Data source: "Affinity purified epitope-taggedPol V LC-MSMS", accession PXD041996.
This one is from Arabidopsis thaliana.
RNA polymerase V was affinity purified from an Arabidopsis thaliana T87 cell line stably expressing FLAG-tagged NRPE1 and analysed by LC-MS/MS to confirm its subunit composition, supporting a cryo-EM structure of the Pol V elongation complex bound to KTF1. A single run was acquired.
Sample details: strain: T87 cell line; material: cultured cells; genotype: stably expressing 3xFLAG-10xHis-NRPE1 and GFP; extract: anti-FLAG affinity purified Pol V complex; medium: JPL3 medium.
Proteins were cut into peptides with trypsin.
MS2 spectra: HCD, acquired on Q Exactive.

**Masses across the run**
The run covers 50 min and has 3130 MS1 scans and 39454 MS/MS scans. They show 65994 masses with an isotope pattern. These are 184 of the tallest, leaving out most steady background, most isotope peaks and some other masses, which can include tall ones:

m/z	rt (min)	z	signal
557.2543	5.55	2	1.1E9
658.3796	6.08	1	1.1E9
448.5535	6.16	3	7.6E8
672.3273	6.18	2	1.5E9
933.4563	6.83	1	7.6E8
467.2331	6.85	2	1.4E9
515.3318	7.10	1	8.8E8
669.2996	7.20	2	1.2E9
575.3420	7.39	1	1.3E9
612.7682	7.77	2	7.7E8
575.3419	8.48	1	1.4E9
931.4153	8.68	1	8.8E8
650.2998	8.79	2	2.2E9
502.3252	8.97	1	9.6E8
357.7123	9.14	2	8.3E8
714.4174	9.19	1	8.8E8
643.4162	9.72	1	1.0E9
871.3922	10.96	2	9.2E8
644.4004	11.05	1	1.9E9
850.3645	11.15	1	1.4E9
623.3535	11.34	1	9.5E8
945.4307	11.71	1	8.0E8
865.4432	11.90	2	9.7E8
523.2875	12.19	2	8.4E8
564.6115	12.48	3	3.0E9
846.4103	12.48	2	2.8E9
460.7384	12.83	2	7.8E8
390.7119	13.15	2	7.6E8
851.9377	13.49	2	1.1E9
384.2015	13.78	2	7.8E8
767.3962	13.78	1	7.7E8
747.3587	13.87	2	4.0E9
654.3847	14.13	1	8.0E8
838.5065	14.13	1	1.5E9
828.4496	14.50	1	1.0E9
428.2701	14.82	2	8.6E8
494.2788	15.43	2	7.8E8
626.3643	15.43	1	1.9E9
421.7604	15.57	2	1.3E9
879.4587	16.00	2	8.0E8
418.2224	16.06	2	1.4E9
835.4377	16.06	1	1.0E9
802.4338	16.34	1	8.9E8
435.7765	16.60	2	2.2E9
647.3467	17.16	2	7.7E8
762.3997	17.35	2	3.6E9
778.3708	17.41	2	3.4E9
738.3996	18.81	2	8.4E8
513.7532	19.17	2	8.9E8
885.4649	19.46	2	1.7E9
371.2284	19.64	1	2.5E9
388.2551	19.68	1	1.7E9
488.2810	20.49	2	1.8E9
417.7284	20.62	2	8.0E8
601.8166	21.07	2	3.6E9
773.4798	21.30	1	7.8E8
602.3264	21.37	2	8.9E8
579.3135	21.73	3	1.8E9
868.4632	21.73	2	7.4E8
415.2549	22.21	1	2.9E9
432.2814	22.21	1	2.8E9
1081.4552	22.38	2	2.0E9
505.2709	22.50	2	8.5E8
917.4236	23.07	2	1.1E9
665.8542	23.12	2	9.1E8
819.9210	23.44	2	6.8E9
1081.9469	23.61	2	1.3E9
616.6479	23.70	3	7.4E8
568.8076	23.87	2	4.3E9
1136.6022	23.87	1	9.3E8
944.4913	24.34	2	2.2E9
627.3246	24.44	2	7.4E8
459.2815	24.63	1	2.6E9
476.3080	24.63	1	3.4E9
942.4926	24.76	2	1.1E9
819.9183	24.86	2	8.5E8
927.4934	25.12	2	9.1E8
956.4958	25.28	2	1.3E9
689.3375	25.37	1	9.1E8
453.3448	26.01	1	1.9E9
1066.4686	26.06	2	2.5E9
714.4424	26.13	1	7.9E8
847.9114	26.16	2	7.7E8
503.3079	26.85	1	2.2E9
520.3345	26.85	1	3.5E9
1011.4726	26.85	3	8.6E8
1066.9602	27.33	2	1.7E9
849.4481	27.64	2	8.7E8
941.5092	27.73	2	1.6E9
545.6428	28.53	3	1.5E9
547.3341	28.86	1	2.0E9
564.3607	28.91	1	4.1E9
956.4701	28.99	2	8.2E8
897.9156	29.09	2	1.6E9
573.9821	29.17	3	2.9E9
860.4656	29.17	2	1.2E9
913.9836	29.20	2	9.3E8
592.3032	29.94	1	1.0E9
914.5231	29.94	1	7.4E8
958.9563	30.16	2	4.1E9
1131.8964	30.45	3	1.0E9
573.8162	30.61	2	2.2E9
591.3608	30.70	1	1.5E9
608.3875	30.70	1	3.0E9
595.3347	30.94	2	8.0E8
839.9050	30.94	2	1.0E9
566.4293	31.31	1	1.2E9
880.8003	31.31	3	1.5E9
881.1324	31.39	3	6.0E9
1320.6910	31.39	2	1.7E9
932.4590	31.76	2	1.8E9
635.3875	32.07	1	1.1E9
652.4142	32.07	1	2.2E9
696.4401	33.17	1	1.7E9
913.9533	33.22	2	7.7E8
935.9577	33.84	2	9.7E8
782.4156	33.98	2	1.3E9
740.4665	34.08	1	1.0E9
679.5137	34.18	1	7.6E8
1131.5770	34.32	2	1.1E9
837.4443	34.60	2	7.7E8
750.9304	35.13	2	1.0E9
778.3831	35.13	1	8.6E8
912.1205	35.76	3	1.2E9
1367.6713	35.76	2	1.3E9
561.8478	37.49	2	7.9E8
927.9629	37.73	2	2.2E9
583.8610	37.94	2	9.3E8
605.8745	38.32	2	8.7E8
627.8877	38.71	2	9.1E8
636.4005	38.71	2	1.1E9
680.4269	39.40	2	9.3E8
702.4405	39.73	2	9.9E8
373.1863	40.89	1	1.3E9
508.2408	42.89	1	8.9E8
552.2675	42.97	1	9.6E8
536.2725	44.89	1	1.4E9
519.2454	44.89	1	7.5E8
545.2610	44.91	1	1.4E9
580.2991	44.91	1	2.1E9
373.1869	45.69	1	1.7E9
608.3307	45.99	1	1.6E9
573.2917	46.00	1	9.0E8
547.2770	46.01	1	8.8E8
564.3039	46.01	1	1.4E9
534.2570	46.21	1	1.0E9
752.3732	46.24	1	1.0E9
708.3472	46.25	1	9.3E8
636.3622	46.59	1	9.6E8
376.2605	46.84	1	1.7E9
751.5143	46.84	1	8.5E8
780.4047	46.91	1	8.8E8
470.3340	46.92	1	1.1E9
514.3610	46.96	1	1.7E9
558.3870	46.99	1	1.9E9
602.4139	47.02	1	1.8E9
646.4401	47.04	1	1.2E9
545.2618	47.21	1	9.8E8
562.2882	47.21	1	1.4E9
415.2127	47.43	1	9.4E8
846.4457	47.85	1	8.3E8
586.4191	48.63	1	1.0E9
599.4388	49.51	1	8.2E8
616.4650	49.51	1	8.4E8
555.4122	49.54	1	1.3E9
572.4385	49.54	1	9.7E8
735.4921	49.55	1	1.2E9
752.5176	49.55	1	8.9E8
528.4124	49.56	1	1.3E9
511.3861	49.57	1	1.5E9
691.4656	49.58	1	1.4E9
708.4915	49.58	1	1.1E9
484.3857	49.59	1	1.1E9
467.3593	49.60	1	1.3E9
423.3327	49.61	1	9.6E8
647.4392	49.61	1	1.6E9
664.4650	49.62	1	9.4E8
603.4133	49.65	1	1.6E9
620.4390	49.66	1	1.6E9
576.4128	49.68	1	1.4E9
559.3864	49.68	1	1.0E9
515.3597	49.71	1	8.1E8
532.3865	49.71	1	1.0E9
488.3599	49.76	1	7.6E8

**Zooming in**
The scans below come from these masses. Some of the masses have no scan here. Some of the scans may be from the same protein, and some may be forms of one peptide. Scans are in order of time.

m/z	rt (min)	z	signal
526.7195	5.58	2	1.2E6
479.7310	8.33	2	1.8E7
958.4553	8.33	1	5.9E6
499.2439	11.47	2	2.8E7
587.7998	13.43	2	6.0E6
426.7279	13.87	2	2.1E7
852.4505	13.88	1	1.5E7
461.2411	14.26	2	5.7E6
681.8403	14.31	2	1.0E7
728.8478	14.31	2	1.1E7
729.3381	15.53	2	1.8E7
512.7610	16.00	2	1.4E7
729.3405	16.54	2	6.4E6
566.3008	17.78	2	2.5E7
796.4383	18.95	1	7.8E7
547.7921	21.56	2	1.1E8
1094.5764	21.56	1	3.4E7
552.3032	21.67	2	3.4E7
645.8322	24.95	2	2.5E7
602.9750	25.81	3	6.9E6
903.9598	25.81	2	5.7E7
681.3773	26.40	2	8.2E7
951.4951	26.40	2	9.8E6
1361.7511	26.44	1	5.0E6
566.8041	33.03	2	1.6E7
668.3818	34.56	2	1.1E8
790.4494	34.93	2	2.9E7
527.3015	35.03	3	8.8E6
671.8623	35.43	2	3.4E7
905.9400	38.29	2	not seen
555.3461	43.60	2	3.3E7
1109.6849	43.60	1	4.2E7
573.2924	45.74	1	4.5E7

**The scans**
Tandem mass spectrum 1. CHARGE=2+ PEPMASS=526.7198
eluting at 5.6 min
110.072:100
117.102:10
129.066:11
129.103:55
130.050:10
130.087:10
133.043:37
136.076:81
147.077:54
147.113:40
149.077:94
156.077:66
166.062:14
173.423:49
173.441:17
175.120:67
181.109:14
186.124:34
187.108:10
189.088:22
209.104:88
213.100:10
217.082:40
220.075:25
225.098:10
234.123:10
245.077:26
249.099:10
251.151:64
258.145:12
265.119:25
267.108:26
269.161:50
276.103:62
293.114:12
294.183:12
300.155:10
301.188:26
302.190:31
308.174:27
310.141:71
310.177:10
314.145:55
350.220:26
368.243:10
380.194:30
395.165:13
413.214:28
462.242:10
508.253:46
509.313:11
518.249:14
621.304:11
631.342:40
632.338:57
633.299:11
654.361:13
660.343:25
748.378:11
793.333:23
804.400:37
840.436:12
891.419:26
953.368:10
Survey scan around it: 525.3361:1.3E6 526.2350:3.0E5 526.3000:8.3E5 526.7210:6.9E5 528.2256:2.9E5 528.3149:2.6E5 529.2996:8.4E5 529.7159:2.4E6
Top hit: VC[Carbamidomethyl]C[Carbamidomethyl]GYHEK, probability 98%
Source protein: GDSL esterase/lipase At5g14450 (At5g14450, Q9LY84)
Ion assignments:
y1 +K: 147.11
y3 +HE: 413.21
y5 +GY: 633.30
y6 +C[Carbamidomethyl]: 793.33
y7 +C[Carbamidomethyl]: 953.37
y1-H2O: 129.10
y1-NH3: 130.09
y2-H2O: 258.15
imm(H): 110.07
imm(C(cam)): 133.04
imm(Y): 136.08

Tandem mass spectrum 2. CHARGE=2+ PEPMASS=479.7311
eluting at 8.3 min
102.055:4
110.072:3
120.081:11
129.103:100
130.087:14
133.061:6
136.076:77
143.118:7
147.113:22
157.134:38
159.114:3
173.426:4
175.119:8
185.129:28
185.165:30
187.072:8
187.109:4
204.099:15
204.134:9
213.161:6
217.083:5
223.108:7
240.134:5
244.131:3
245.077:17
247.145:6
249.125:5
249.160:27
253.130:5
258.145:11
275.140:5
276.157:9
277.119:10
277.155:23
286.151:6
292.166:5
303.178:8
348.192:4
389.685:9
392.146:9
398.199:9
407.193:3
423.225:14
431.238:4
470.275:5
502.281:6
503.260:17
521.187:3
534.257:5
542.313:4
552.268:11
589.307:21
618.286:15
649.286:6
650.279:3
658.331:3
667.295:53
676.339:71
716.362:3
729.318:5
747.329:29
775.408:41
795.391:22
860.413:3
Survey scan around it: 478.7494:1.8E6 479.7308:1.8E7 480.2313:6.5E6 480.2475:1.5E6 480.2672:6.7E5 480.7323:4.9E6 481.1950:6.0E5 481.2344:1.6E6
Top hit: YKDEFEK, probability 99%
Source protein: 26S proteasome non-ATPase regulatory subunit 12 homolog A (RPN5A, Q9FIB6)
Ion assignments:
y1 +K: 147.11
y2 +E: 276.16
y3 +F: 423.23
y4 +E: 552.27
y5 +D: 667.30
y6 +K: 795.39
y6^2: 398.20
b2 +YK: 292.17
b3 +D: 407.19
y1-H2O: 129.10
y1-NH3: 130.09
y2-H2O: 258.15
y4-H2O: 534.26
y5-H2O: 649.29
y6-NH3^2: 389.69
b2-NH3: 275.14
internal DEF: 392.15
internal DEFE: 521.19
imm(E): 102.06
imm(F): 120.08
imm(Y): 136.08

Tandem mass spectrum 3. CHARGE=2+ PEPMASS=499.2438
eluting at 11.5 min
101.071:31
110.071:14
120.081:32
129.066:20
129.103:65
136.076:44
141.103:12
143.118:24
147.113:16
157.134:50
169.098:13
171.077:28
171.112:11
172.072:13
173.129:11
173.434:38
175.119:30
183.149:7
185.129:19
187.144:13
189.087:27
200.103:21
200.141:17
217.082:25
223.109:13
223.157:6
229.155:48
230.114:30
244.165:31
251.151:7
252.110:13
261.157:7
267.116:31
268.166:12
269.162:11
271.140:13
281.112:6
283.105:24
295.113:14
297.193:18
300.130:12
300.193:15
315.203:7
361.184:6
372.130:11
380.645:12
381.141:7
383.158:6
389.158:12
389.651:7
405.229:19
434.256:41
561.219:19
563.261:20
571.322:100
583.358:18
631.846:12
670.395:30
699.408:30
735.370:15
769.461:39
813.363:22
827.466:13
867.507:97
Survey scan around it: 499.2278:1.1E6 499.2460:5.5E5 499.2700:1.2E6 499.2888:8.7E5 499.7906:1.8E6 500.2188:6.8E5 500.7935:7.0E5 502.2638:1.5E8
Top hit: ALSYGMNNK, probability 50%
Source protein: Heat shock 70 kDa protein 9, mitochondrial (HSP70-9, Q8GUM2), if the peptide is right
Ion assignments:
y1 +K: 147.11
y2 +N: 261.16
y5 +GMN: 563.26
y7 +SY: 813.36
b2 +AL: 185.13
y1-H2O: 129.10
a2: 157.13
a3: 244.17
imm(Y): 136.08

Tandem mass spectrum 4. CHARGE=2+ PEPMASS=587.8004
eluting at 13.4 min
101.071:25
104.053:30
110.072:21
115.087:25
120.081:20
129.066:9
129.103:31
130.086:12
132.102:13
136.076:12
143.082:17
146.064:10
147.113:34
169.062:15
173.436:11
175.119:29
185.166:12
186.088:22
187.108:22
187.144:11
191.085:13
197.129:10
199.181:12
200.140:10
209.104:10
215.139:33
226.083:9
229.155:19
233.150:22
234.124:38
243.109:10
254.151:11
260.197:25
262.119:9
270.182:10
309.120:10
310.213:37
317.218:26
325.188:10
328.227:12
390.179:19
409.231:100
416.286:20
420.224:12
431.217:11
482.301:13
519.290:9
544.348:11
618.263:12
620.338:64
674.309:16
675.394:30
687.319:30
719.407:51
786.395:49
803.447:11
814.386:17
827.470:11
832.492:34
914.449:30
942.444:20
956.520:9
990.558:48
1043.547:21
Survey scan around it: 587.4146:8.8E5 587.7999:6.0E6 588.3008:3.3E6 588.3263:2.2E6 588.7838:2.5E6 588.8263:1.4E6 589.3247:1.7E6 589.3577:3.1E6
Top hit: AADNQMQVGIK, probability 99%
Source protein: Heat shock 70 kDa protein 9, mitochondrial (HSP70-9, Q8GUM2)
Ion assignments:
y1 +K: 147.11
y2 +I: 260.20
y3 +G: 317.22
y4 +V: 416.29
y5 +Q: 544.35
y6 +M: 675.39
y7 +Q: 803.45
b2 +AA: 143.08
y1-H2O: 129.10
y1-NH3: 130.09
a2: 115.09
imm(Q): 101.07
imm(M): 104.05

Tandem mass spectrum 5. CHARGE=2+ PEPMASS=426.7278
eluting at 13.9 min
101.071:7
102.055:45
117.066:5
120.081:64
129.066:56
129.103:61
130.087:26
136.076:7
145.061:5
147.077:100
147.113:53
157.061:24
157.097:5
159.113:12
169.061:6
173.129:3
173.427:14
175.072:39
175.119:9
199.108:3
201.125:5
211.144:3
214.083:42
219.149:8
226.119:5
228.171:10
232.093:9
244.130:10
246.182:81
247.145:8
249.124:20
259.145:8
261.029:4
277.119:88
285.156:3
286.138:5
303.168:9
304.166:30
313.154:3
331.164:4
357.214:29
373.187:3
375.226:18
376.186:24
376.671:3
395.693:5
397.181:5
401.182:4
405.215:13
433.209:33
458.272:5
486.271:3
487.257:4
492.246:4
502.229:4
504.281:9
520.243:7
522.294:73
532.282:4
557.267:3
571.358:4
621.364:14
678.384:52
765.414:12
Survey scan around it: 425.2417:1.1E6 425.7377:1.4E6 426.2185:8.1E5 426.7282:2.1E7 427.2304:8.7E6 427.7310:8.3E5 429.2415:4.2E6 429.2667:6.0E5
Top hit: SSGVFEVK, probability 99%
Source protein: Heat shock 70 kDa protein 9, mitochondrial (HSP70-9, Q8GUM2)
Ion assignments:
y1 +K: 147.11
y2 +V: 246.18
y3 +E: 375.23
y4 +F: 522.29
y5 +V: 621.36
y6 +G: 678.38
y7 +S: 765.41
b2 +SS: 175.07
b3 +G: 232.09
b4 +V: 331.16
y1-H2O: 129.10
y1-NH3: 130.09
y2-H2O: 228.17
y3-H2O: 357.21
y4-H2O: 504.28
b2-H2O: 157.06
b3-H2O: 214.08
b4-H2O: 313.15
a2: 147.08
a4: 303.17
internal SG-CO: 117.07
internal SG: 145.06
internal GV: 157.10
internal VF-CO: 219.15
internal SGV-H2O: 226.12
internal SGV: 244.13
internal VF: 247.15
internal FE-CO: 249.12
internal FE: 277.12
internal GVF: 304.17
internal VFE: 376.19
internal GVFE: 433.21
imm(E): 102.06
imm(F): 120.08

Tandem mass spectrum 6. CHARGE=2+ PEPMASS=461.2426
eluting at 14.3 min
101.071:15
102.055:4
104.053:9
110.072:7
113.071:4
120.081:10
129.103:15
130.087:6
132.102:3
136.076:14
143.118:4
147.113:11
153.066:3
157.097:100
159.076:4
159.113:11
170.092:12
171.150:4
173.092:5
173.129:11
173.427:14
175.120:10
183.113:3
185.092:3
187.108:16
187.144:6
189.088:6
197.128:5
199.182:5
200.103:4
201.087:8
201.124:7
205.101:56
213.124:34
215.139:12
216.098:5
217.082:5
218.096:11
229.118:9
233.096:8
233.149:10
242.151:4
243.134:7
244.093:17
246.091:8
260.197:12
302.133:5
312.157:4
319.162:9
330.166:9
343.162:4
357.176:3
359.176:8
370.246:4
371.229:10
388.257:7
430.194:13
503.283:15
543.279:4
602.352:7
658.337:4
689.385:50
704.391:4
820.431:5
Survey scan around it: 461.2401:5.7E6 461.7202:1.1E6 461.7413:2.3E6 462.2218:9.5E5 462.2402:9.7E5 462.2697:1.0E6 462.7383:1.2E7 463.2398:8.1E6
Top hit: TMSVDQLK, probability 99%
Source protein: GDSL esterase/lipase At5g14450 (At5g14450, Q9LY84)
Ion assignments:
y1 +K: 147.11
y2 +L: 260.20
y3 +Q: 388.26
y4 +D: 503.28
y5 +V: 602.35
y6 +S: 689.39
y7 +M: 820.43
b2 +TM: 233.10
y1-H2O: 129.10
y1-NH3: 130.09
y3-H2O: 370.25
y3-NH3: 371.23
a2: 205.10
internal SVD: 302.13
internal VDQ: 343.16
internal DQL: 357.18
internal SVDQ: 430.19
imm(Q): 101.07
imm(M): 104.05

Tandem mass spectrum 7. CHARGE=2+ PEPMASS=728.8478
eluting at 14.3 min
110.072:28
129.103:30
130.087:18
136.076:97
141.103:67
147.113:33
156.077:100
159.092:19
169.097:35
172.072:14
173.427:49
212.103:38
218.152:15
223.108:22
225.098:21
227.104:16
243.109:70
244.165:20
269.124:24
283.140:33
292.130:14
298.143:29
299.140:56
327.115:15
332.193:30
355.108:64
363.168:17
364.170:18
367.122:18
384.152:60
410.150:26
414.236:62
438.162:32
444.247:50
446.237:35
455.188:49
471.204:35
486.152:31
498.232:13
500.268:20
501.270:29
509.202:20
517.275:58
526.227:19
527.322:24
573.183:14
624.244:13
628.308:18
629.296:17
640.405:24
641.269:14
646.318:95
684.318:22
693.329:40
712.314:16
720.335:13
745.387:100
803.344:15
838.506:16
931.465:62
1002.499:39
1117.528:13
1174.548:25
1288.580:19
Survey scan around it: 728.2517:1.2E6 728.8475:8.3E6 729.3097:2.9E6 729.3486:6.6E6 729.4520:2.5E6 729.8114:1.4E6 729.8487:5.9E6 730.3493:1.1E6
Top hit: APNGDAWVEANGQK, probability 99%
Source protein: Heat shock 70 kDa protein 9, mitochondrial (HSP70-9, Q8GUM2)
Ion assignments:
y1 +K: 147.11
y3 +GQ: 332.19
y4 +N: 446.24
y5 +A: 517.28
y6 +E: 646.32
y7 +V: 745.39
y8 +W: 931.47
y9 +A: 1002.50
y10 +D: 1117.53
y11 +G: 1174.55
y12 +N: 1288.58
y13^2 +P: 693.33
b2 +AP: 169.10
b3 +N: 283.14
b5 +GD: 455.19
b6 +A: 526.23
b7 +W: 712.31
y1-H2O: 129.10
y1-NH3: 130.09
y6-H2O: 628.31
y6-NH3: 629.30
y13-H2O^2: 684.32
b5-NH3: 438.16
b6-NH3: 509.20
a2: 141.10
a6: 498.23
precursor-NH3^2: 720.34
internal NG: 172.07
internal PN: 212.10
internal ANG: 243.11
internal PNG: 269.12
internal PNGD: 384.15
internal PNGDAW: 641.27
imm(W): 159.09

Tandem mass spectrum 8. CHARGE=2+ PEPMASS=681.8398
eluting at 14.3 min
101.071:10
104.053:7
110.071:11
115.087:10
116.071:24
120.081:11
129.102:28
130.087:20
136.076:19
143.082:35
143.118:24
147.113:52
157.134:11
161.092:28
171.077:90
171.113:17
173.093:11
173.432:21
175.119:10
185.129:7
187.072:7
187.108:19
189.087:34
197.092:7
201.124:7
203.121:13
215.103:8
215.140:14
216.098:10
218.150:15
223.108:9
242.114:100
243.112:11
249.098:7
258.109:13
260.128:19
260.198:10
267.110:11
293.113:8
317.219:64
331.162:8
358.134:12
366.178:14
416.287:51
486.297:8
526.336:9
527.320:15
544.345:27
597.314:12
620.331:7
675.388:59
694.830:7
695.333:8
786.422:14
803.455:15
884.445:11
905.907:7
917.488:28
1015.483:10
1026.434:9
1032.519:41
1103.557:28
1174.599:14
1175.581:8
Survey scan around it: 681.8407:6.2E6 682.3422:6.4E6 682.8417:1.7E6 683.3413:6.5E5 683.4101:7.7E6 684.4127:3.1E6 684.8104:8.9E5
Compared with scan 4, this peptide measures about 188.08 Da heavier. Recurring here: scan 4's y1, y2, y3, y4, y5, y6 and y7. Moved by the same mass: scan 4's b2 to 331.16 (b4 here).
Top hit: STAADNQMQVGIK, probability 99%
Source protein: Heat shock 70 kDa protein 9, mitochondrial (HSP70-9, Q8GUM2)
Ion assignments:
y1 +K: 147.11
y2 +I: 260.20
y3 +G: 317.22
y4 +V: 416.29
y5 +Q: 544.35
y6 +M: 675.39
y7 +Q: 803.46
y8 +N: 917.49
y9 +D: 1032.52
y10 +A: 1103.56
y11 +A: 1174.60
b2 +ST: 189.09
b3 +A: 260.13
b4 +A: 331.16
y1-H2O: 129.10
y1-NH3: 130.09
y5-NH3: 527.32
y7-NH3: 786.42
y9-NH3: 1015.48
b2-H2O: 171.08
b3-H2O: 242.11
a2: 161.09
internal AA-CO: 115.09
internal AA: 143.08
internal GI-CO: 143.12
internal GI: 171.11
internal TA: 173.09
internal AD: 187.07
internal AAD: 258.11
imm(Q): 101.07
imm(M): 104.05

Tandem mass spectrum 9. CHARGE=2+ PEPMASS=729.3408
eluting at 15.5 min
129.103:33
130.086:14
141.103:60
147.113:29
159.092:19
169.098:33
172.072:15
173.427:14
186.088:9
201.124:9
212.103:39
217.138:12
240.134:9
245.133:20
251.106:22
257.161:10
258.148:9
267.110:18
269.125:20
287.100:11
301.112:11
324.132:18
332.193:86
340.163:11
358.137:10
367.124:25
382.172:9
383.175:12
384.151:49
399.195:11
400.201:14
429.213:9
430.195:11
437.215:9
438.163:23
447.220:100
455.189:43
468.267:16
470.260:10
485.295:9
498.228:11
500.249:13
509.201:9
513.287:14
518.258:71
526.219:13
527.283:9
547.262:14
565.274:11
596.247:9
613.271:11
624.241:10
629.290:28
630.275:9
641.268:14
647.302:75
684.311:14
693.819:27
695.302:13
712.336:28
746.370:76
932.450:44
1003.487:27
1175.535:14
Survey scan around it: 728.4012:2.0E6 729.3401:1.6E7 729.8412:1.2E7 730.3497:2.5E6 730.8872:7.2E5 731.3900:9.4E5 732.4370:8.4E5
Against scan 7, the neutral mass is about 0.99 Da heavier. Shared peaks include that scan's b2, b5, y1 and y3. Moved by the same mass: scan 7's y4 to 447.22, y5 to 518.26, y6 to 647.30, y7 to 746.37, y8 to 932.45.
Top hit: APNGDAWVEAN[Deamidated]GQK, probability 99%
Source protein: Heat shock 70 kDa protein 9, mitochondrial (HSP70-9, Q8GUM2)
Ion assignments:
y1 +K: 147.11
y3 +GQ: 332.19
y4 +N[Deamidated]: 447.22
y5 +A: 518.26
y6 +E: 647.30
y7 +V: 746.37
y8 +W: 932.45
y9 +A: 1003.49
y11 +GD: 1175.54
y13^2 +PN: 693.82
b2 +AP: 169.10
b4 +NG: 340.16
b5 +D: 455.19
y1-H2O: 129.10
y1-NH3: 130.09
y2-H2O: 257.16
y2-NH3: 258.15
y4-H2O: 429.21
y4-NH3: 430.20
y6-H2O: 629.29
y6-NH3: 630.28
b5-NH3: 438.16
b6-NH3: 509.20
a2: 141.10
internal NG: 172.07
internal GQ: 186.09
internal PN: 212.10
internal PNG: 269.13
internal NGD: 287.10
internal N[Deamidated]GQ: 301.11
internal NGDA: 358.14
internal PNGD: 384.15
internal PNGDAW: 641.27
imm(W): 159.09

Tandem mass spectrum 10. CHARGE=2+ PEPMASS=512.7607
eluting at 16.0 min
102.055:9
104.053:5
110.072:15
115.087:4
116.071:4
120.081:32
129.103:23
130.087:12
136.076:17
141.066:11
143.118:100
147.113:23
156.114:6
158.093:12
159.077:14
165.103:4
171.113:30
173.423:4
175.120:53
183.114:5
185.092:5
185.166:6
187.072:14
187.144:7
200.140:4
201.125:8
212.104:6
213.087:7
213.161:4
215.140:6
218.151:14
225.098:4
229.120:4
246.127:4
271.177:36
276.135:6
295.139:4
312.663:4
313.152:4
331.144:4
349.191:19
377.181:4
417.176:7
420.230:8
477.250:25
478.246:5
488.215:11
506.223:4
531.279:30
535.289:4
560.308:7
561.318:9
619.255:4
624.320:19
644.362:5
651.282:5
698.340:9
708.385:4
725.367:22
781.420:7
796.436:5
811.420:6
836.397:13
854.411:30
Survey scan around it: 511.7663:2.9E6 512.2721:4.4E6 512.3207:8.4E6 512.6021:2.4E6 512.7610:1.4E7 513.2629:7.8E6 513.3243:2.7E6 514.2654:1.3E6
Top hit: AVETFGAMAK, probability 99%
Source protein: 26S proteasome non-ATPase regulatory subunit 12 homolog A (RPN5A, Q9FIB6) (or a close relative)
Ion assignments:
y1 +K: 147.11
y2 +A: 218.15
y3 +M: 349.19
y4 +A: 420.23
y5 +G: 477.25
y6 +F: 624.32
y6^2: 312.66
y7 +T: 725.37
y8 +E: 854.41
b2 +AV: 171.11
y1-H2O: 129.10
y1-NH3: 130.09
y2-H2O: 200.14
y2-NH3: 201.13
y8-H2O: 836.40
a2: 143.12
internal VE: 229.12
internal FGA: 276.14
internal GAMA: 331.14
internal TFGA: 377.18
imm(E): 102.06
imm(M): 104.05
imm(F): 120.08

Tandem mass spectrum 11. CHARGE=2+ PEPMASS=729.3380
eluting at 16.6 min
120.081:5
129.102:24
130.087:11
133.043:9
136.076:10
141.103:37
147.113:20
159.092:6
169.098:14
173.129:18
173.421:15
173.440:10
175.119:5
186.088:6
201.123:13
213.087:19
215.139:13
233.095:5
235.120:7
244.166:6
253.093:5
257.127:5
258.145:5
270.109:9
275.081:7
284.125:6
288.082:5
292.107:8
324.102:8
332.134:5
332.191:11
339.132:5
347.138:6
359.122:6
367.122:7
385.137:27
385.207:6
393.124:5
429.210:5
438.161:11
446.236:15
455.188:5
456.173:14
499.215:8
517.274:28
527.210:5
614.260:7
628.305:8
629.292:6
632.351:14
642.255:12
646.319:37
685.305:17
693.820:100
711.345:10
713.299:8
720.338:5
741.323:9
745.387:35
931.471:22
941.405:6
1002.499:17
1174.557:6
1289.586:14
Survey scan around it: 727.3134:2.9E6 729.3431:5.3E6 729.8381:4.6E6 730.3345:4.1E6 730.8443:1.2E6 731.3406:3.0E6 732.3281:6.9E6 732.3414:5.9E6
Same precursor as scan 9. A modification may sit on another residue here, which would move the fragments between the two sites. Shared peaks include that scan's b2, y1, y3 and y13^2.
Top hit: APN[Deamidated]GDAWVEANGQK, probability 99%
Source protein: Heat shock 70 kDa protein 9, mitochondrial (HSP70-9, Q8GUM2)
Ion assignments:
y1 +K: 147.11
y3 +GQ: 332.19
y4 +N: 446.24
y5 +A: 517.27
y6 +E: 646.32
y7 +V: 745.39
y8 +W: 931.47
y9 +A: 1002.50
y11 +GD: 1174.56
y12 +N[Deamidated]: 1289.59
y13^2 +P: 693.82
b2 +AP: 169.10
b3 +N[Deamidated]: 284.13
b5 +GD: 456.17
b6 +A: 527.21
b7 +W: 713.30
b9 +VE: 941.41
y1-H2O: 129.10
y1-NH3: 130.09
y2-NH3: 258.15
y4-NH3: 429.21
y6-H2O: 628.31
y6-NH3: 629.29
y13-NH3^2: 685.31
b5-H2O: 438.16
a2: 141.10
a6: 499.22
precursor-H2O^2: 720.34
internal AN: 186.09
internal PN[Deamidated]: 213.09
internal PN[Deamidated]G: 270.11
internal N[Deamidated]GD: 288.08
internal N[Deamidated]GDA: 359.12
internal PN[Deamidated]GD: 385.14
internal PN[Deamidated]GDAW: 642.26
imm(W): 159.09

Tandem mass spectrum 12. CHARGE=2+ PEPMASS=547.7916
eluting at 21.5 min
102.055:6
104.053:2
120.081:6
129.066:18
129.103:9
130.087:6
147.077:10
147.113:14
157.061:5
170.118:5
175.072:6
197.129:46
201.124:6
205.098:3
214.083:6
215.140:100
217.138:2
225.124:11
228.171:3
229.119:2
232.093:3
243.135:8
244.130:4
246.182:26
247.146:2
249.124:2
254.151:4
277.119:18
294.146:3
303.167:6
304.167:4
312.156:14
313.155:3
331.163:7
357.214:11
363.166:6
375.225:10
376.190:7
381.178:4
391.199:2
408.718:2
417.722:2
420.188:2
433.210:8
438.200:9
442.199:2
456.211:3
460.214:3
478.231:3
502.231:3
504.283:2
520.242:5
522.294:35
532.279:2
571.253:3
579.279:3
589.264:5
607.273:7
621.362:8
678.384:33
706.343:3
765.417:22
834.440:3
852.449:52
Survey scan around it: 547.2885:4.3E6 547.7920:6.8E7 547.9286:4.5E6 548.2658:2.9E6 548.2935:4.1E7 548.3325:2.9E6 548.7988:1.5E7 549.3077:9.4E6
Against scan 5, the neutral mass is about 242.13 Da heavier. Recurring here: scan 5's y1, y2, y3, y4, y5, y6 and y7.
Top hit: EISSGVFEVK, probability 99%
Source protein: Heat shock 70 kDa protein 9, mitochondrial (HSP70-9, Q8GUM2)
Ion assignments:
y1 +K: 147.11
y2 +V: 246.18
y3 +E: 375.23
y4 +F: 522.29
y5 +V: 621.36
y6 +G: 678.38
y7 +S: 765.42
y8 +S: 852.45
b2 +EI: 243.14
y1-H2O: 129.10
y1-NH3: 130.09
y2-H2O: 228.17
y3-H2O: 357.21
y4-H2O: 504.28
y8-H2O: 834.44
y8-H2O^2: 417.72
b2-H2O: 225.12
b3-H2O: 312.16
b5-H2O: 456.21
a1: 102.06
a2: 215.14
internal SS-CO: 147.08
internal SS-H2O: 157.06
internal SS: 175.07
internal IS: 201.12
internal SSG-H2O: 214.08
internal EV: 229.12
internal SSG: 232.09
internal SGV: 244.13
internal VF: 247.15
internal FE-CO: 249.12
internal FE: 277.12
internal GVF: 304.17
internal SSGV: 331.16
internal VFE: 376.19
internal SGVF: 391.20
internal GVFE: 433.21
imm(F): 120.08

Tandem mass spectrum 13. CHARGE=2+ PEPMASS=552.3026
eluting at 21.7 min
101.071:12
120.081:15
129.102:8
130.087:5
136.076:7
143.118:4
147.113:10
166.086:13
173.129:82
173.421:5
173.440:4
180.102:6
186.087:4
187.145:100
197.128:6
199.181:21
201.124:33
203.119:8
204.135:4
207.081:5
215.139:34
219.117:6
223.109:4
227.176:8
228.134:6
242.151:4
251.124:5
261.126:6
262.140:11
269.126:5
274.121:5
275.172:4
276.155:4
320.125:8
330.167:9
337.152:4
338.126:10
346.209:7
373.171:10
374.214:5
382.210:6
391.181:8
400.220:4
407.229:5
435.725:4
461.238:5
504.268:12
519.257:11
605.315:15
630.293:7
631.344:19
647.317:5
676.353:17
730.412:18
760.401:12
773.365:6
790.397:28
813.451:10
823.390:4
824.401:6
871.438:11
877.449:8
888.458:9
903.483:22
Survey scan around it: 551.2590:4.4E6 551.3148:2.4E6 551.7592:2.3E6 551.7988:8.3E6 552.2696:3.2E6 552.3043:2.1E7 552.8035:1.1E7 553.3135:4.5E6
Top hit: SLLNATLEDK, probability 99%
Source protein: 26S proteasome non-ATPase regulatory subunit 12 homolog A (RPN5A, Q9FIB6) (or a close relative)
Ion assignments:
y1 +K: 147.11
y2 +D: 262.14
y3 +E: 391.18
y4 +L: 504.27
y5 +T: 605.32
y6 +A: 676.35
y7 +N: 790.40
y8 +L: 903.48
b2 +SL: 201.12
y1-H2O: 129.10
y1-NH3: 130.09
y3-H2O: 373.17
y6-NH3^2: 330.17
y7-NH3: 773.37
a2: 173.13
internal LNAT: 400.22

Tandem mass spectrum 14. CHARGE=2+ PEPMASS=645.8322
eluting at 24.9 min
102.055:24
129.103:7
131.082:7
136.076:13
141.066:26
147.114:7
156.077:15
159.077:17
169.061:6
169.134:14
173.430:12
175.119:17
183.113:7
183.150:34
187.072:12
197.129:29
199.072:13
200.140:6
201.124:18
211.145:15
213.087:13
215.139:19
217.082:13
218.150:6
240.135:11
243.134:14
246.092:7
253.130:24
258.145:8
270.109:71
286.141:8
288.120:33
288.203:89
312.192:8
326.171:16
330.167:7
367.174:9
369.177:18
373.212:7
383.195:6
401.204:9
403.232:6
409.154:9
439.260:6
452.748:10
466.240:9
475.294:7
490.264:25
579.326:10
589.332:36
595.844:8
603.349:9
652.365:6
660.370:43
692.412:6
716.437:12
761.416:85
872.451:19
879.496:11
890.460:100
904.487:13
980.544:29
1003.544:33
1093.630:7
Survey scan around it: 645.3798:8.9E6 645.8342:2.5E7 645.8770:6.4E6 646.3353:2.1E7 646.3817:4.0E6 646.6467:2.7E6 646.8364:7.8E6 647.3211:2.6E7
Top hit: ASEIETAVSDLR, probability 99%
Source protein: Heat shock 70 kDa protein 9, mitochondrial (HSP70-9, Q8GUM2)
Ion assignments:
y1 +R: 175.12
y2 +L: 288.20
y3 +D: 403.23
y4 +S: 490.26
y5 +V: 589.33
y6 +A: 660.37
y7 +T: 761.42
y8 +E: 890.46
y9 +I: 1003.54
b2 +AS: 159.08
b3 +E: 288.12
b4 +I: 401.20
y8-H2O: 872.45
b2-H2O: 141.07
b3-H2O: 270.11
b4-H2O: 383.20
a2: 131.08
a4: 373.21
internal SE-H2O: 199.07
internal EI-CO: 215.14
internal SE: 217.08
internal AVS-H2O: 240.14
internal EI: 243.13
internal AVS: 258.15
internal SEI: 330.17
imm(E): 102.06

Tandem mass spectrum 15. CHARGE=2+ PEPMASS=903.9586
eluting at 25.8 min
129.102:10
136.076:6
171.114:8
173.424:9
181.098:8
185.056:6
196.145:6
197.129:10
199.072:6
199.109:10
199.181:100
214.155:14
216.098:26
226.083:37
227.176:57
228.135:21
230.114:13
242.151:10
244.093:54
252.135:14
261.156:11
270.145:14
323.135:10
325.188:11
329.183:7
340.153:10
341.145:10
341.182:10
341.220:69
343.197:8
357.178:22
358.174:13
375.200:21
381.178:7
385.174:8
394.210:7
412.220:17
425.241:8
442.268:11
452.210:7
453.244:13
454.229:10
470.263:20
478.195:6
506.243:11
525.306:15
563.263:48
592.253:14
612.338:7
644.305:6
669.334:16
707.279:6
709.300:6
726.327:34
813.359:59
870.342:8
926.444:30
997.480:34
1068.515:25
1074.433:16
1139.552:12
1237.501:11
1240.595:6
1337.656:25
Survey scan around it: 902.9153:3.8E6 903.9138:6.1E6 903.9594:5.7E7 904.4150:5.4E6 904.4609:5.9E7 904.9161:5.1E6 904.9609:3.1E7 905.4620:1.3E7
Top hit: IINEPTAAALSYGMNNK, probability 99%
Source protein: Heat shock 70 kDa protein 9, mitochondrial (HSP70-9, Q8GUM2)
Ion assignments:
y2 +NK: 261.16
y3 +N: 375.20
y4 +M: 506.24
y5 +G: 563.26
y6 +Y: 726.33
y7 +S: 813.36
y8 +L: 926.44
y9 +A: 997.48
y10 +A: 1068.52
y11 +A: 1139.55
y12 +T: 1240.60
y13 +P: 1337.66
y13^2: 669.33
b2 +II: 227.18
b3 +N: 341.22
b4 +E: 470.26
y1-H2O: 129.10
y3-NH3: 358.17
y6-NH3: 709.30
a2: 199.18
a4: 442.27
internal PT-CO: 171.11
internal PT-H2O: 181.10
internal PT: 199.11
internal NE-CO: 216.10
internal NE-H2O: 226.08
internal IN: 228.14
internal NE: 244.09
internal PTA-H2O: 252.14
internal PTA: 270.15
internal NEP-H2O: 323.14
internal NEP: 341.15
internal PTAA: 341.18
internal AALS: 343.20
internal INE: 357.18
internal PTAAA: 412.22
internal INEP: 454.23
internal PTAAAL: 525.31
imm(Y): 136.08

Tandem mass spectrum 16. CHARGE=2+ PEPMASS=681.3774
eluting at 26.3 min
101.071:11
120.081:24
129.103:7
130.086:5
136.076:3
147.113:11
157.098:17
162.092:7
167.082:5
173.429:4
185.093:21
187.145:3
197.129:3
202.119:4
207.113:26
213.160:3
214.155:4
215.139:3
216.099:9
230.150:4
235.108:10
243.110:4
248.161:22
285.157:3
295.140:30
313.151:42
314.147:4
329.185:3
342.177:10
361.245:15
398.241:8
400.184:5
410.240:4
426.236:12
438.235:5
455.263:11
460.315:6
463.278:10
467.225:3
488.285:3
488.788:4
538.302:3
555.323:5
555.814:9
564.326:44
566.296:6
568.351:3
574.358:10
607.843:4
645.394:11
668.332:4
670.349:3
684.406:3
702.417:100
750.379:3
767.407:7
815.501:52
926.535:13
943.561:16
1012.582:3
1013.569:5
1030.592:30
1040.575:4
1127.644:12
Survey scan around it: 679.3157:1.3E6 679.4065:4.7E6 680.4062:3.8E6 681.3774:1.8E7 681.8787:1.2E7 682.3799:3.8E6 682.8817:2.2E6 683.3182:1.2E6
Top hit: FSPSQIGANVLTK, probability 99%
Source protein: Heat shock 70 kDa protein 9, mitochondrial (HSP70-9, Q8GUM2)
Ion assignments:
y1 +K: 147.11
y2 +T: 248.16
y3 +L: 361.25
y4 +V: 460.32
y5 +N: 574.36
y6 +A: 645.39
y7 +G: 702.42
y8 +I: 815.50
y9 +Q: 943.56
y10 +S: 1030.59
y11 +P: 1127.64
y11^2: 564.33
y12^2 +S: 607.84
b2 +FS: 235.11
y1-H2O: 129.10
y1-NH3: 130.09
y2-H2O: 230.15
y7-H2O: 684.41
y9-NH3: 926.54
y9-H2O^2: 463.28
y10-H2O: 1012.58
y10-NH3: 1013.57
y11-H2O^2: 555.32
y11-NH3^2: 555.81
b3-H2O: 314.15
a2: 207.11
internal SP-CO: 157.10
internal SP-H2O: 167.08
internal SP: 185.09
internal LT-CO: 187.15
internal LT-H2O: 197.13
internal VL: 213.16
internal LT: 215.14
internal SQ: 216.10
internal GAN: 243.11
internal ANV: 285.16
internal PSQ-H2O: 295.14
internal PSQ: 313.15
internal SQI: 329.19
internal GANV: 342.18
internal ANVL: 398.24
internal SPSQ: 400.18
internal PSQI: 426.24
imm(Q): 101.07
imm(F): 120.08

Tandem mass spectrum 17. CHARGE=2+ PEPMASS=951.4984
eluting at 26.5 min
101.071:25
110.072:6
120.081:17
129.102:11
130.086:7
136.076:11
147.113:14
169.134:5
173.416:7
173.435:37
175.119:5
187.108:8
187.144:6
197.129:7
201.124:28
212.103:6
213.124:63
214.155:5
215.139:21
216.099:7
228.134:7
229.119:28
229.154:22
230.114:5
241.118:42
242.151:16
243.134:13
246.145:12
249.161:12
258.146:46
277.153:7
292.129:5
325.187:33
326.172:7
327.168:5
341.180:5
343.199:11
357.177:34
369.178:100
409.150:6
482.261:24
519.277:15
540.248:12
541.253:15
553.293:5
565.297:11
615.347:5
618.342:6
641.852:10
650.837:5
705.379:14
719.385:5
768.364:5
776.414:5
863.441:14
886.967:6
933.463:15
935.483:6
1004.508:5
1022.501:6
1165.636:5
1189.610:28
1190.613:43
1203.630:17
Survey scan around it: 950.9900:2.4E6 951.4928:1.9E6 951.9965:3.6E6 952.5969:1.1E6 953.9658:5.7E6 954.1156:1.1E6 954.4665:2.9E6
Top hit: not identified

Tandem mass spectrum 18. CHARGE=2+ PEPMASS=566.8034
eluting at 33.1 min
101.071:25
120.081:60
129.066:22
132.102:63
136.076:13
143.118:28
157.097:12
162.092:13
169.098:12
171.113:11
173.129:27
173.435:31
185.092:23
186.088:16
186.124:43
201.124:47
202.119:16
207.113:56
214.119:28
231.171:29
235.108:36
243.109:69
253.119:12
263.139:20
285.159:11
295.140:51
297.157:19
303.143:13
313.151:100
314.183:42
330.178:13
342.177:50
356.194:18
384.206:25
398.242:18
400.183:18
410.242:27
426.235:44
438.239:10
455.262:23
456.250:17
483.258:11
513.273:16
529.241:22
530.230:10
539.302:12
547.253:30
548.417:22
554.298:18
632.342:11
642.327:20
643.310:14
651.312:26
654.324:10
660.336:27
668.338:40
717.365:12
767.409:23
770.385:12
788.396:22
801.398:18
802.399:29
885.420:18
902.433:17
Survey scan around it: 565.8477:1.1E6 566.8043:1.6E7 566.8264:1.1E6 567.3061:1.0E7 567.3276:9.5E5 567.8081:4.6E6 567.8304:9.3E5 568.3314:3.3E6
Relative to scan 16, this peptide measures about 229.15 Da lighter. The peaks in common include that scan's b2. Shifted by that mass: scan 16's y3 to 132.10 (y1 here), y4 to 231.17 (y2 here).
Top hit: FSPSQIGANVL, probability 99%
Source protein: Heat shock 70 kDa protein 9, mitochondrial (HSP70-9, Q8GUM2)
Ion assignments:
y1 +L: 132.10
y2 +V: 231.17
b2 +FS: 235.11
b5 +PSQ: 547.25
b6 +I: 660.34
b7 +G: 717.37
b8 +A: 788.40
b9 +N: 902.43
y4-H2O: 398.24
y5-NH3: 456.25
b5-H2O: 529.24
b5-NH3: 530.23
b6-H2O: 642.33
b6-NH3: 643.31
b8-H2O: 770.39
b9-NH3: 885.42
a2: 207.11
a6: 632.34
internal GAN: 243.11
internal ANV: 285.16
internal PSQ-H2O: 295.14
internal PSQ: 313.15
internal GANV: 342.18
internal IGAN: 356.19
internal SPSQ: 400.18
internal PSQI: 426.24
internal PSQIG: 483.26
internal PSQIGA: 554.30
imm(Q): 101.07
imm(F): 120.08

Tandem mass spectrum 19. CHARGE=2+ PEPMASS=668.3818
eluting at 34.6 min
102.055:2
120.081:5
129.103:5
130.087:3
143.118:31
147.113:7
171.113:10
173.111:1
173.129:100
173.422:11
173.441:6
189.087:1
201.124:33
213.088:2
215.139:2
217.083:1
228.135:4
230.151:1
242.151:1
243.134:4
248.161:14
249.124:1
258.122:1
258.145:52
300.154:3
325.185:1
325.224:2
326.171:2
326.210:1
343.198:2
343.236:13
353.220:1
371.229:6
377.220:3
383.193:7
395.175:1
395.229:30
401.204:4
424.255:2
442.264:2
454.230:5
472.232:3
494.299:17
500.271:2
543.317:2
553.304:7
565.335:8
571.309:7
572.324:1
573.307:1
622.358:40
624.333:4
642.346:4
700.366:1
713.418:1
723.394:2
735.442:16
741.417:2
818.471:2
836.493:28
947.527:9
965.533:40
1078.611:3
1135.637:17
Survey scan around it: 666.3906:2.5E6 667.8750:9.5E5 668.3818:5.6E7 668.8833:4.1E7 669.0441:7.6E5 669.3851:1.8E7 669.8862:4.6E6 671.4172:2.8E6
Top hit: SLGIETLGAVFTK, probability 99%
Source protein: Heat shock 70 kDa protein 9, mitochondrial (HSP70-9, Q8GUM2)
Ion assignments:
y1 +K: 147.11
y2 +T: 248.16
y3 +F: 395.23
y4 +V: 494.30
y5 +A: 565.34
y6 +G: 622.36
y7 +L: 735.44
y8 +T: 836.49
y9 +E: 965.53
y10 +I: 1078.61
y11 +G: 1135.64
b2 +SL: 201.12
b3 +G: 258.15
b4 +I: 371.23
b5 +E: 500.27
y1-H2O: 129.10
y1-NH3: 130.09
y3-H2O: 377.22
y8-H2O: 818.47
y9-H2O: 947.53
b4-H2O: 353.22
a2: 173.13
a3: 230.15
a4: 343.24
internal LG-CO: 143.12
internal LG: 171.11
internal TL: 215.14
internal GAV: 228.14
internal LGA: 242.15
internal IE: 243.13
internal FT: 249.12
internal GIE: 300.15
internal TLGA: 343.20
internal GIET: 401.20
imm(E): 102.06
imm(F): 120.08

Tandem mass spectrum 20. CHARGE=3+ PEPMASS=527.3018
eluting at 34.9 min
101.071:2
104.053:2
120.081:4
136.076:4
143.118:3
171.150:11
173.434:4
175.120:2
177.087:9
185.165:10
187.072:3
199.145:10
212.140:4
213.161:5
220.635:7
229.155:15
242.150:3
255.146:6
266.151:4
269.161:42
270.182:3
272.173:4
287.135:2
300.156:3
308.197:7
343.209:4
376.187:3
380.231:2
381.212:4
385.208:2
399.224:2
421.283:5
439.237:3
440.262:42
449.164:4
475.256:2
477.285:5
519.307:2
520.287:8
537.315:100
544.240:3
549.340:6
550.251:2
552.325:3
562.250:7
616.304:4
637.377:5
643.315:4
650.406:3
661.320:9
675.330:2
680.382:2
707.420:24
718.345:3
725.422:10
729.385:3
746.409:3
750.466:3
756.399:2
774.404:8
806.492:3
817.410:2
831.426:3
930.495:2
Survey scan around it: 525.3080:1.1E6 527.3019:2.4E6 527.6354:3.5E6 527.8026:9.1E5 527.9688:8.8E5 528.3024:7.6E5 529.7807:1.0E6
Top hit: VLGEFDLVGIPPAPR, probability 99%
Source protein: Heat shock 70 kDa protein 9, mitochondrial (HSP70-9, Q8GUM2)
Ion assignments:
y1 +R: 175.12
y2 +P: 272.17
y3 +A: 343.21
y4 +P: 440.26
y4^2: 220.64
y5 +P: 537.32
y5^2: 269.16
y6 +I: 650.41
y7 +G: 707.42
y8 +V: 806.49
b2 +VL: 213.16
b3 +G: 270.18
b4 +E: 399.22
b6 +FD: 661.32
b7 +L: 774.40
b9 +VG: 930.50
y2-NH3: 255.15
y5-NH3: 520.29
b4-H2O: 381.21
b6-H2O: 643.32
b7-H2O: 756.40
a2: 185.17
a7: 746.41
internal GE: 187.07
internal PPA: 266.15
internal LGE: 300.16
internal IPP: 308.20
internal FDL: 376.19
internal DLVG: 385.21
internal FDLV: 475.26
imm(F): 120.08

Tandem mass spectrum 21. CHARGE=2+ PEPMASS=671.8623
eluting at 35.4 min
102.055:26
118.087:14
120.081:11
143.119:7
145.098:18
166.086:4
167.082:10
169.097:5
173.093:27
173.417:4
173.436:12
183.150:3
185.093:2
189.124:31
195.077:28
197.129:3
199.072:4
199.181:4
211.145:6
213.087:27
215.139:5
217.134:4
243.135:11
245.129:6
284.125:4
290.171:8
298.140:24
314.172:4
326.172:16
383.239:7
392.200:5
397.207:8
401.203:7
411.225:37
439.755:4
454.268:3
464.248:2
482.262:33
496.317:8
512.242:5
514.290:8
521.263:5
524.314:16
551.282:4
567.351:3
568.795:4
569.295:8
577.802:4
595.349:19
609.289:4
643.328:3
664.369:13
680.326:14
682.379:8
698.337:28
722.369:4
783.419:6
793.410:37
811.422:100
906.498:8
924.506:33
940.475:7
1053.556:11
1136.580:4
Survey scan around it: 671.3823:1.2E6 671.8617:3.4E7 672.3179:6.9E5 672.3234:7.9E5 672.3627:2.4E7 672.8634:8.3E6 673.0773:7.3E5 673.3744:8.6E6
Top hit: IPAEIASEIETAV, probability 98%
Source protein: Heat shock 70 kDa protein 9, mitochondrial (HSP70-9, Q8GUM2)
Ion assignments:
y1 +V: 118.09
y2 +A: 189.12
y3 +T: 290.17
b2 +IP: 211.15
b4 +AE: 411.23
b5 +I: 524.31
b6 +A: 595.35
b7 +S: 682.38
b8 +E: 811.42
b9 +I: 924.51
b10 +E: 1053.56
y4-H2O: 401.20
y5-H2O: 514.29
y6-H2O: 643.33
b7-H2O: 664.37
b8-H2O: 793.41
b9-H2O: 906.50
b11-H2O: 1136.58
a2: 183.15
a5: 496.32
a6: 567.35
internal TA-CO: 145.10
internal PA: 169.10
internal TA: 173.09
internal EI-CO: 215.14
internal EI: 243.14
internal PAE: 298.14
internal AEI: 314.17
internal PAEIA: 482.26
internal PAEIAS: 569.30
imm(E): 102.06

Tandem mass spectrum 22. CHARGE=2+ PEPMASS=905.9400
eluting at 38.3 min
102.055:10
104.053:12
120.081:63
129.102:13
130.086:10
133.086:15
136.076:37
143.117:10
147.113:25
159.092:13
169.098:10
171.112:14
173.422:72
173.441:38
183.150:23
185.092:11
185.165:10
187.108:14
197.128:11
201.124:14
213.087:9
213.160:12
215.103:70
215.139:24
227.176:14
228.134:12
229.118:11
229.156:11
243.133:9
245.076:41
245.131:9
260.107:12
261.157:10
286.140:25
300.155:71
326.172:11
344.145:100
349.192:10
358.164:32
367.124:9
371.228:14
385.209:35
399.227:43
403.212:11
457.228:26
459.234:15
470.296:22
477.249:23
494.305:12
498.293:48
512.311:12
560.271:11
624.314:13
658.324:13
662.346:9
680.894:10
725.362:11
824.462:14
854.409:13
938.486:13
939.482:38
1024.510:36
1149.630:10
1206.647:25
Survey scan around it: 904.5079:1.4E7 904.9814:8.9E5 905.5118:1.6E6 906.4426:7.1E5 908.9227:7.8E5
Compared with scan 10, the neutral mass is about 786.36 Da heavier. The peaks in common include scan 10's y1, y3, y5, y6, y7 and y8.
Top hit: ADLMQEVAVETFGAMAK, probability 99%
Source protein: 26S proteasome non-ATPase regulatory subunit 12 homolog A (RPN5A, Q9FIB6) (or a close relative)
Ion assignments:
y1 +K: 147.11
y3 +MA: 349.19
y5 +GA: 477.25
y6 +F: 624.31
y7 +T: 725.36
y8 +E: 854.41
y10 +AV: 1024.51
b3 +ADL: 300.16
y1-H2O: 129.10
y1-NH3: 130.09
y2-NH3: 201.12
internal GAM: 260.11
imm(E): 102.06
imm(M): 104.05
imm(F): 120.08

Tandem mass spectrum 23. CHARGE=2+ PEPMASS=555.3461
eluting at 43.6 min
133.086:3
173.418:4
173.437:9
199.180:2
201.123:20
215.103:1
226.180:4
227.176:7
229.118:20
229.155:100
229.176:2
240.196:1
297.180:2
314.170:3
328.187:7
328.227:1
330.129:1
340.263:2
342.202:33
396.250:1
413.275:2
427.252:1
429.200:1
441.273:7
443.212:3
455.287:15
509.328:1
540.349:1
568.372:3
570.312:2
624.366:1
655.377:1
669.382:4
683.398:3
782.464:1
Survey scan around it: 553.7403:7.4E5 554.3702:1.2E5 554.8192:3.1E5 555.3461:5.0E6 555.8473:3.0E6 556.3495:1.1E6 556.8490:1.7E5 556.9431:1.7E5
Top hit: DLLLLDVVPL, probability 99%
Source protein: Heat shock 70 kDa protein 9, mitochondrial (HSP70-9, Q8GUM2)
Ion assignments:
y2 +PL: 229.16
y3 +V: 328.23
b2 +DL: 229.12
b3 +L: 342.20
b4 +L: 455.29
b5 +L: 568.37
b6 +D: 683.40
b7 +V: 782.46
a2: 201.12
internal LL-CO: 199.18
internal DV: 215.10
internal LL: 227.18
internal DVV: 314.17
internal LDV: 328.19
internal LLDV: 441.27

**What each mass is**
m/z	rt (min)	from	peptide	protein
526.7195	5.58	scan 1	VC[Carbamidomethyl]C[Carbamidomethyl]GYHEK	At5g14450
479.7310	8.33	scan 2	YKDEFEK	RPN5A
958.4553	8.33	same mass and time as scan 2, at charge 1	YKDEFEK	RPN5A
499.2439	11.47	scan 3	ALSYGMNNK (uncertain)	HSP70-9, if the peptide is right
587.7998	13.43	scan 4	AADNQMQVGIK	HSP70-9
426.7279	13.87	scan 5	SSGVFEVK	HSP70-9
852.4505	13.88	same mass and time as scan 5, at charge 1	SSGVFEVK	HSP70-9
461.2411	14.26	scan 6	TMSVDQLK	At5g14450
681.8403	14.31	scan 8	STAADNQMQVGIK	HSP70-9
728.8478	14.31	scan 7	APNGDAWVEANGQK	HSP70-9
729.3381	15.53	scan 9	APNGDAWVEAN[Deamidated]GQK	HSP70-9
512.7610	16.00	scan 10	AVETFGAMAK	RPN5A (or a close relative)
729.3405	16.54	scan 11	APN[Deamidated]GDAWVEANGQK	HSP70-9
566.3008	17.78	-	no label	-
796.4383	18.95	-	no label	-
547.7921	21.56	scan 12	EISSGVFEVK	HSP70-9
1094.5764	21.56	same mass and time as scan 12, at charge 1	EISSGVFEVK	HSP70-9
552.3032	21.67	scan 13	SLLNATLEDK	RPN5A (or a close relative)
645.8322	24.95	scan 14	ASEIETAVSDLR	HSP70-9
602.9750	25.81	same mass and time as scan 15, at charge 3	IINEPTAAALSYGMNNK	HSP70-9
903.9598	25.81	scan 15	IINEPTAAALSYGMNNK	HSP70-9
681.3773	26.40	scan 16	FSPSQIGANVLTK	HSP70-9
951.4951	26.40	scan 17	no label	-
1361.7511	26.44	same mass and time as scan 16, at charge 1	FSPSQIGANVLTK	HSP70-9
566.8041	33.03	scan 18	FSPSQIGANVL	HSP70-9
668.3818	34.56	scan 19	SLGIETLGAVFTK	HSP70-9
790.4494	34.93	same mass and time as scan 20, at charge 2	VLGEFDLVGIPPAPR	HSP70-9
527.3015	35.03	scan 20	VLGEFDLVGIPPAPR	HSP70-9
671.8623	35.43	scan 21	IPAEIASEIETAV	HSP70-9
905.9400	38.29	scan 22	ADLMQEVAVETFGAMAK	RPN5A (or a close relative)
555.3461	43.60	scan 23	DLLLLDVVPL	HSP70-9
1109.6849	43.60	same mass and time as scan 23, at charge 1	DLLLLDVVPL	HSP70-9
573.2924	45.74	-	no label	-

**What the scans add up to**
- Scans 1 and 6: 2 peptides of GDSL esterase/lipase At5g14450 (At5g14450, Q9LY84). These scans cover residues 194-201 and 315-322 of its 389 residues.
- Scans 2, 10, 13 and 22: 4 peptides of 26S proteasome non-ATPase regulatory subunit 12 homolog A (RPN5A, Q9FIB6). These scans cover residues 130-146, 275-284 and 314-320 of its 442 residues. 3 of the peptides could also come from a close relative.
- Scans 4, 5, 7, 8, 9, 11, 12, 14, 15, 16, 18, 19, 20, 21 and 23: 13 peptides of Heat shock 70 kDa protein 9, mitochondrial (HSP70-9, Q8GUM2). These scans cover residues 146-172, 218-234, 254-263, 432-454, 471-483, 497-511 and 601-617 of its 682 residues. Scan 3 may belong here too.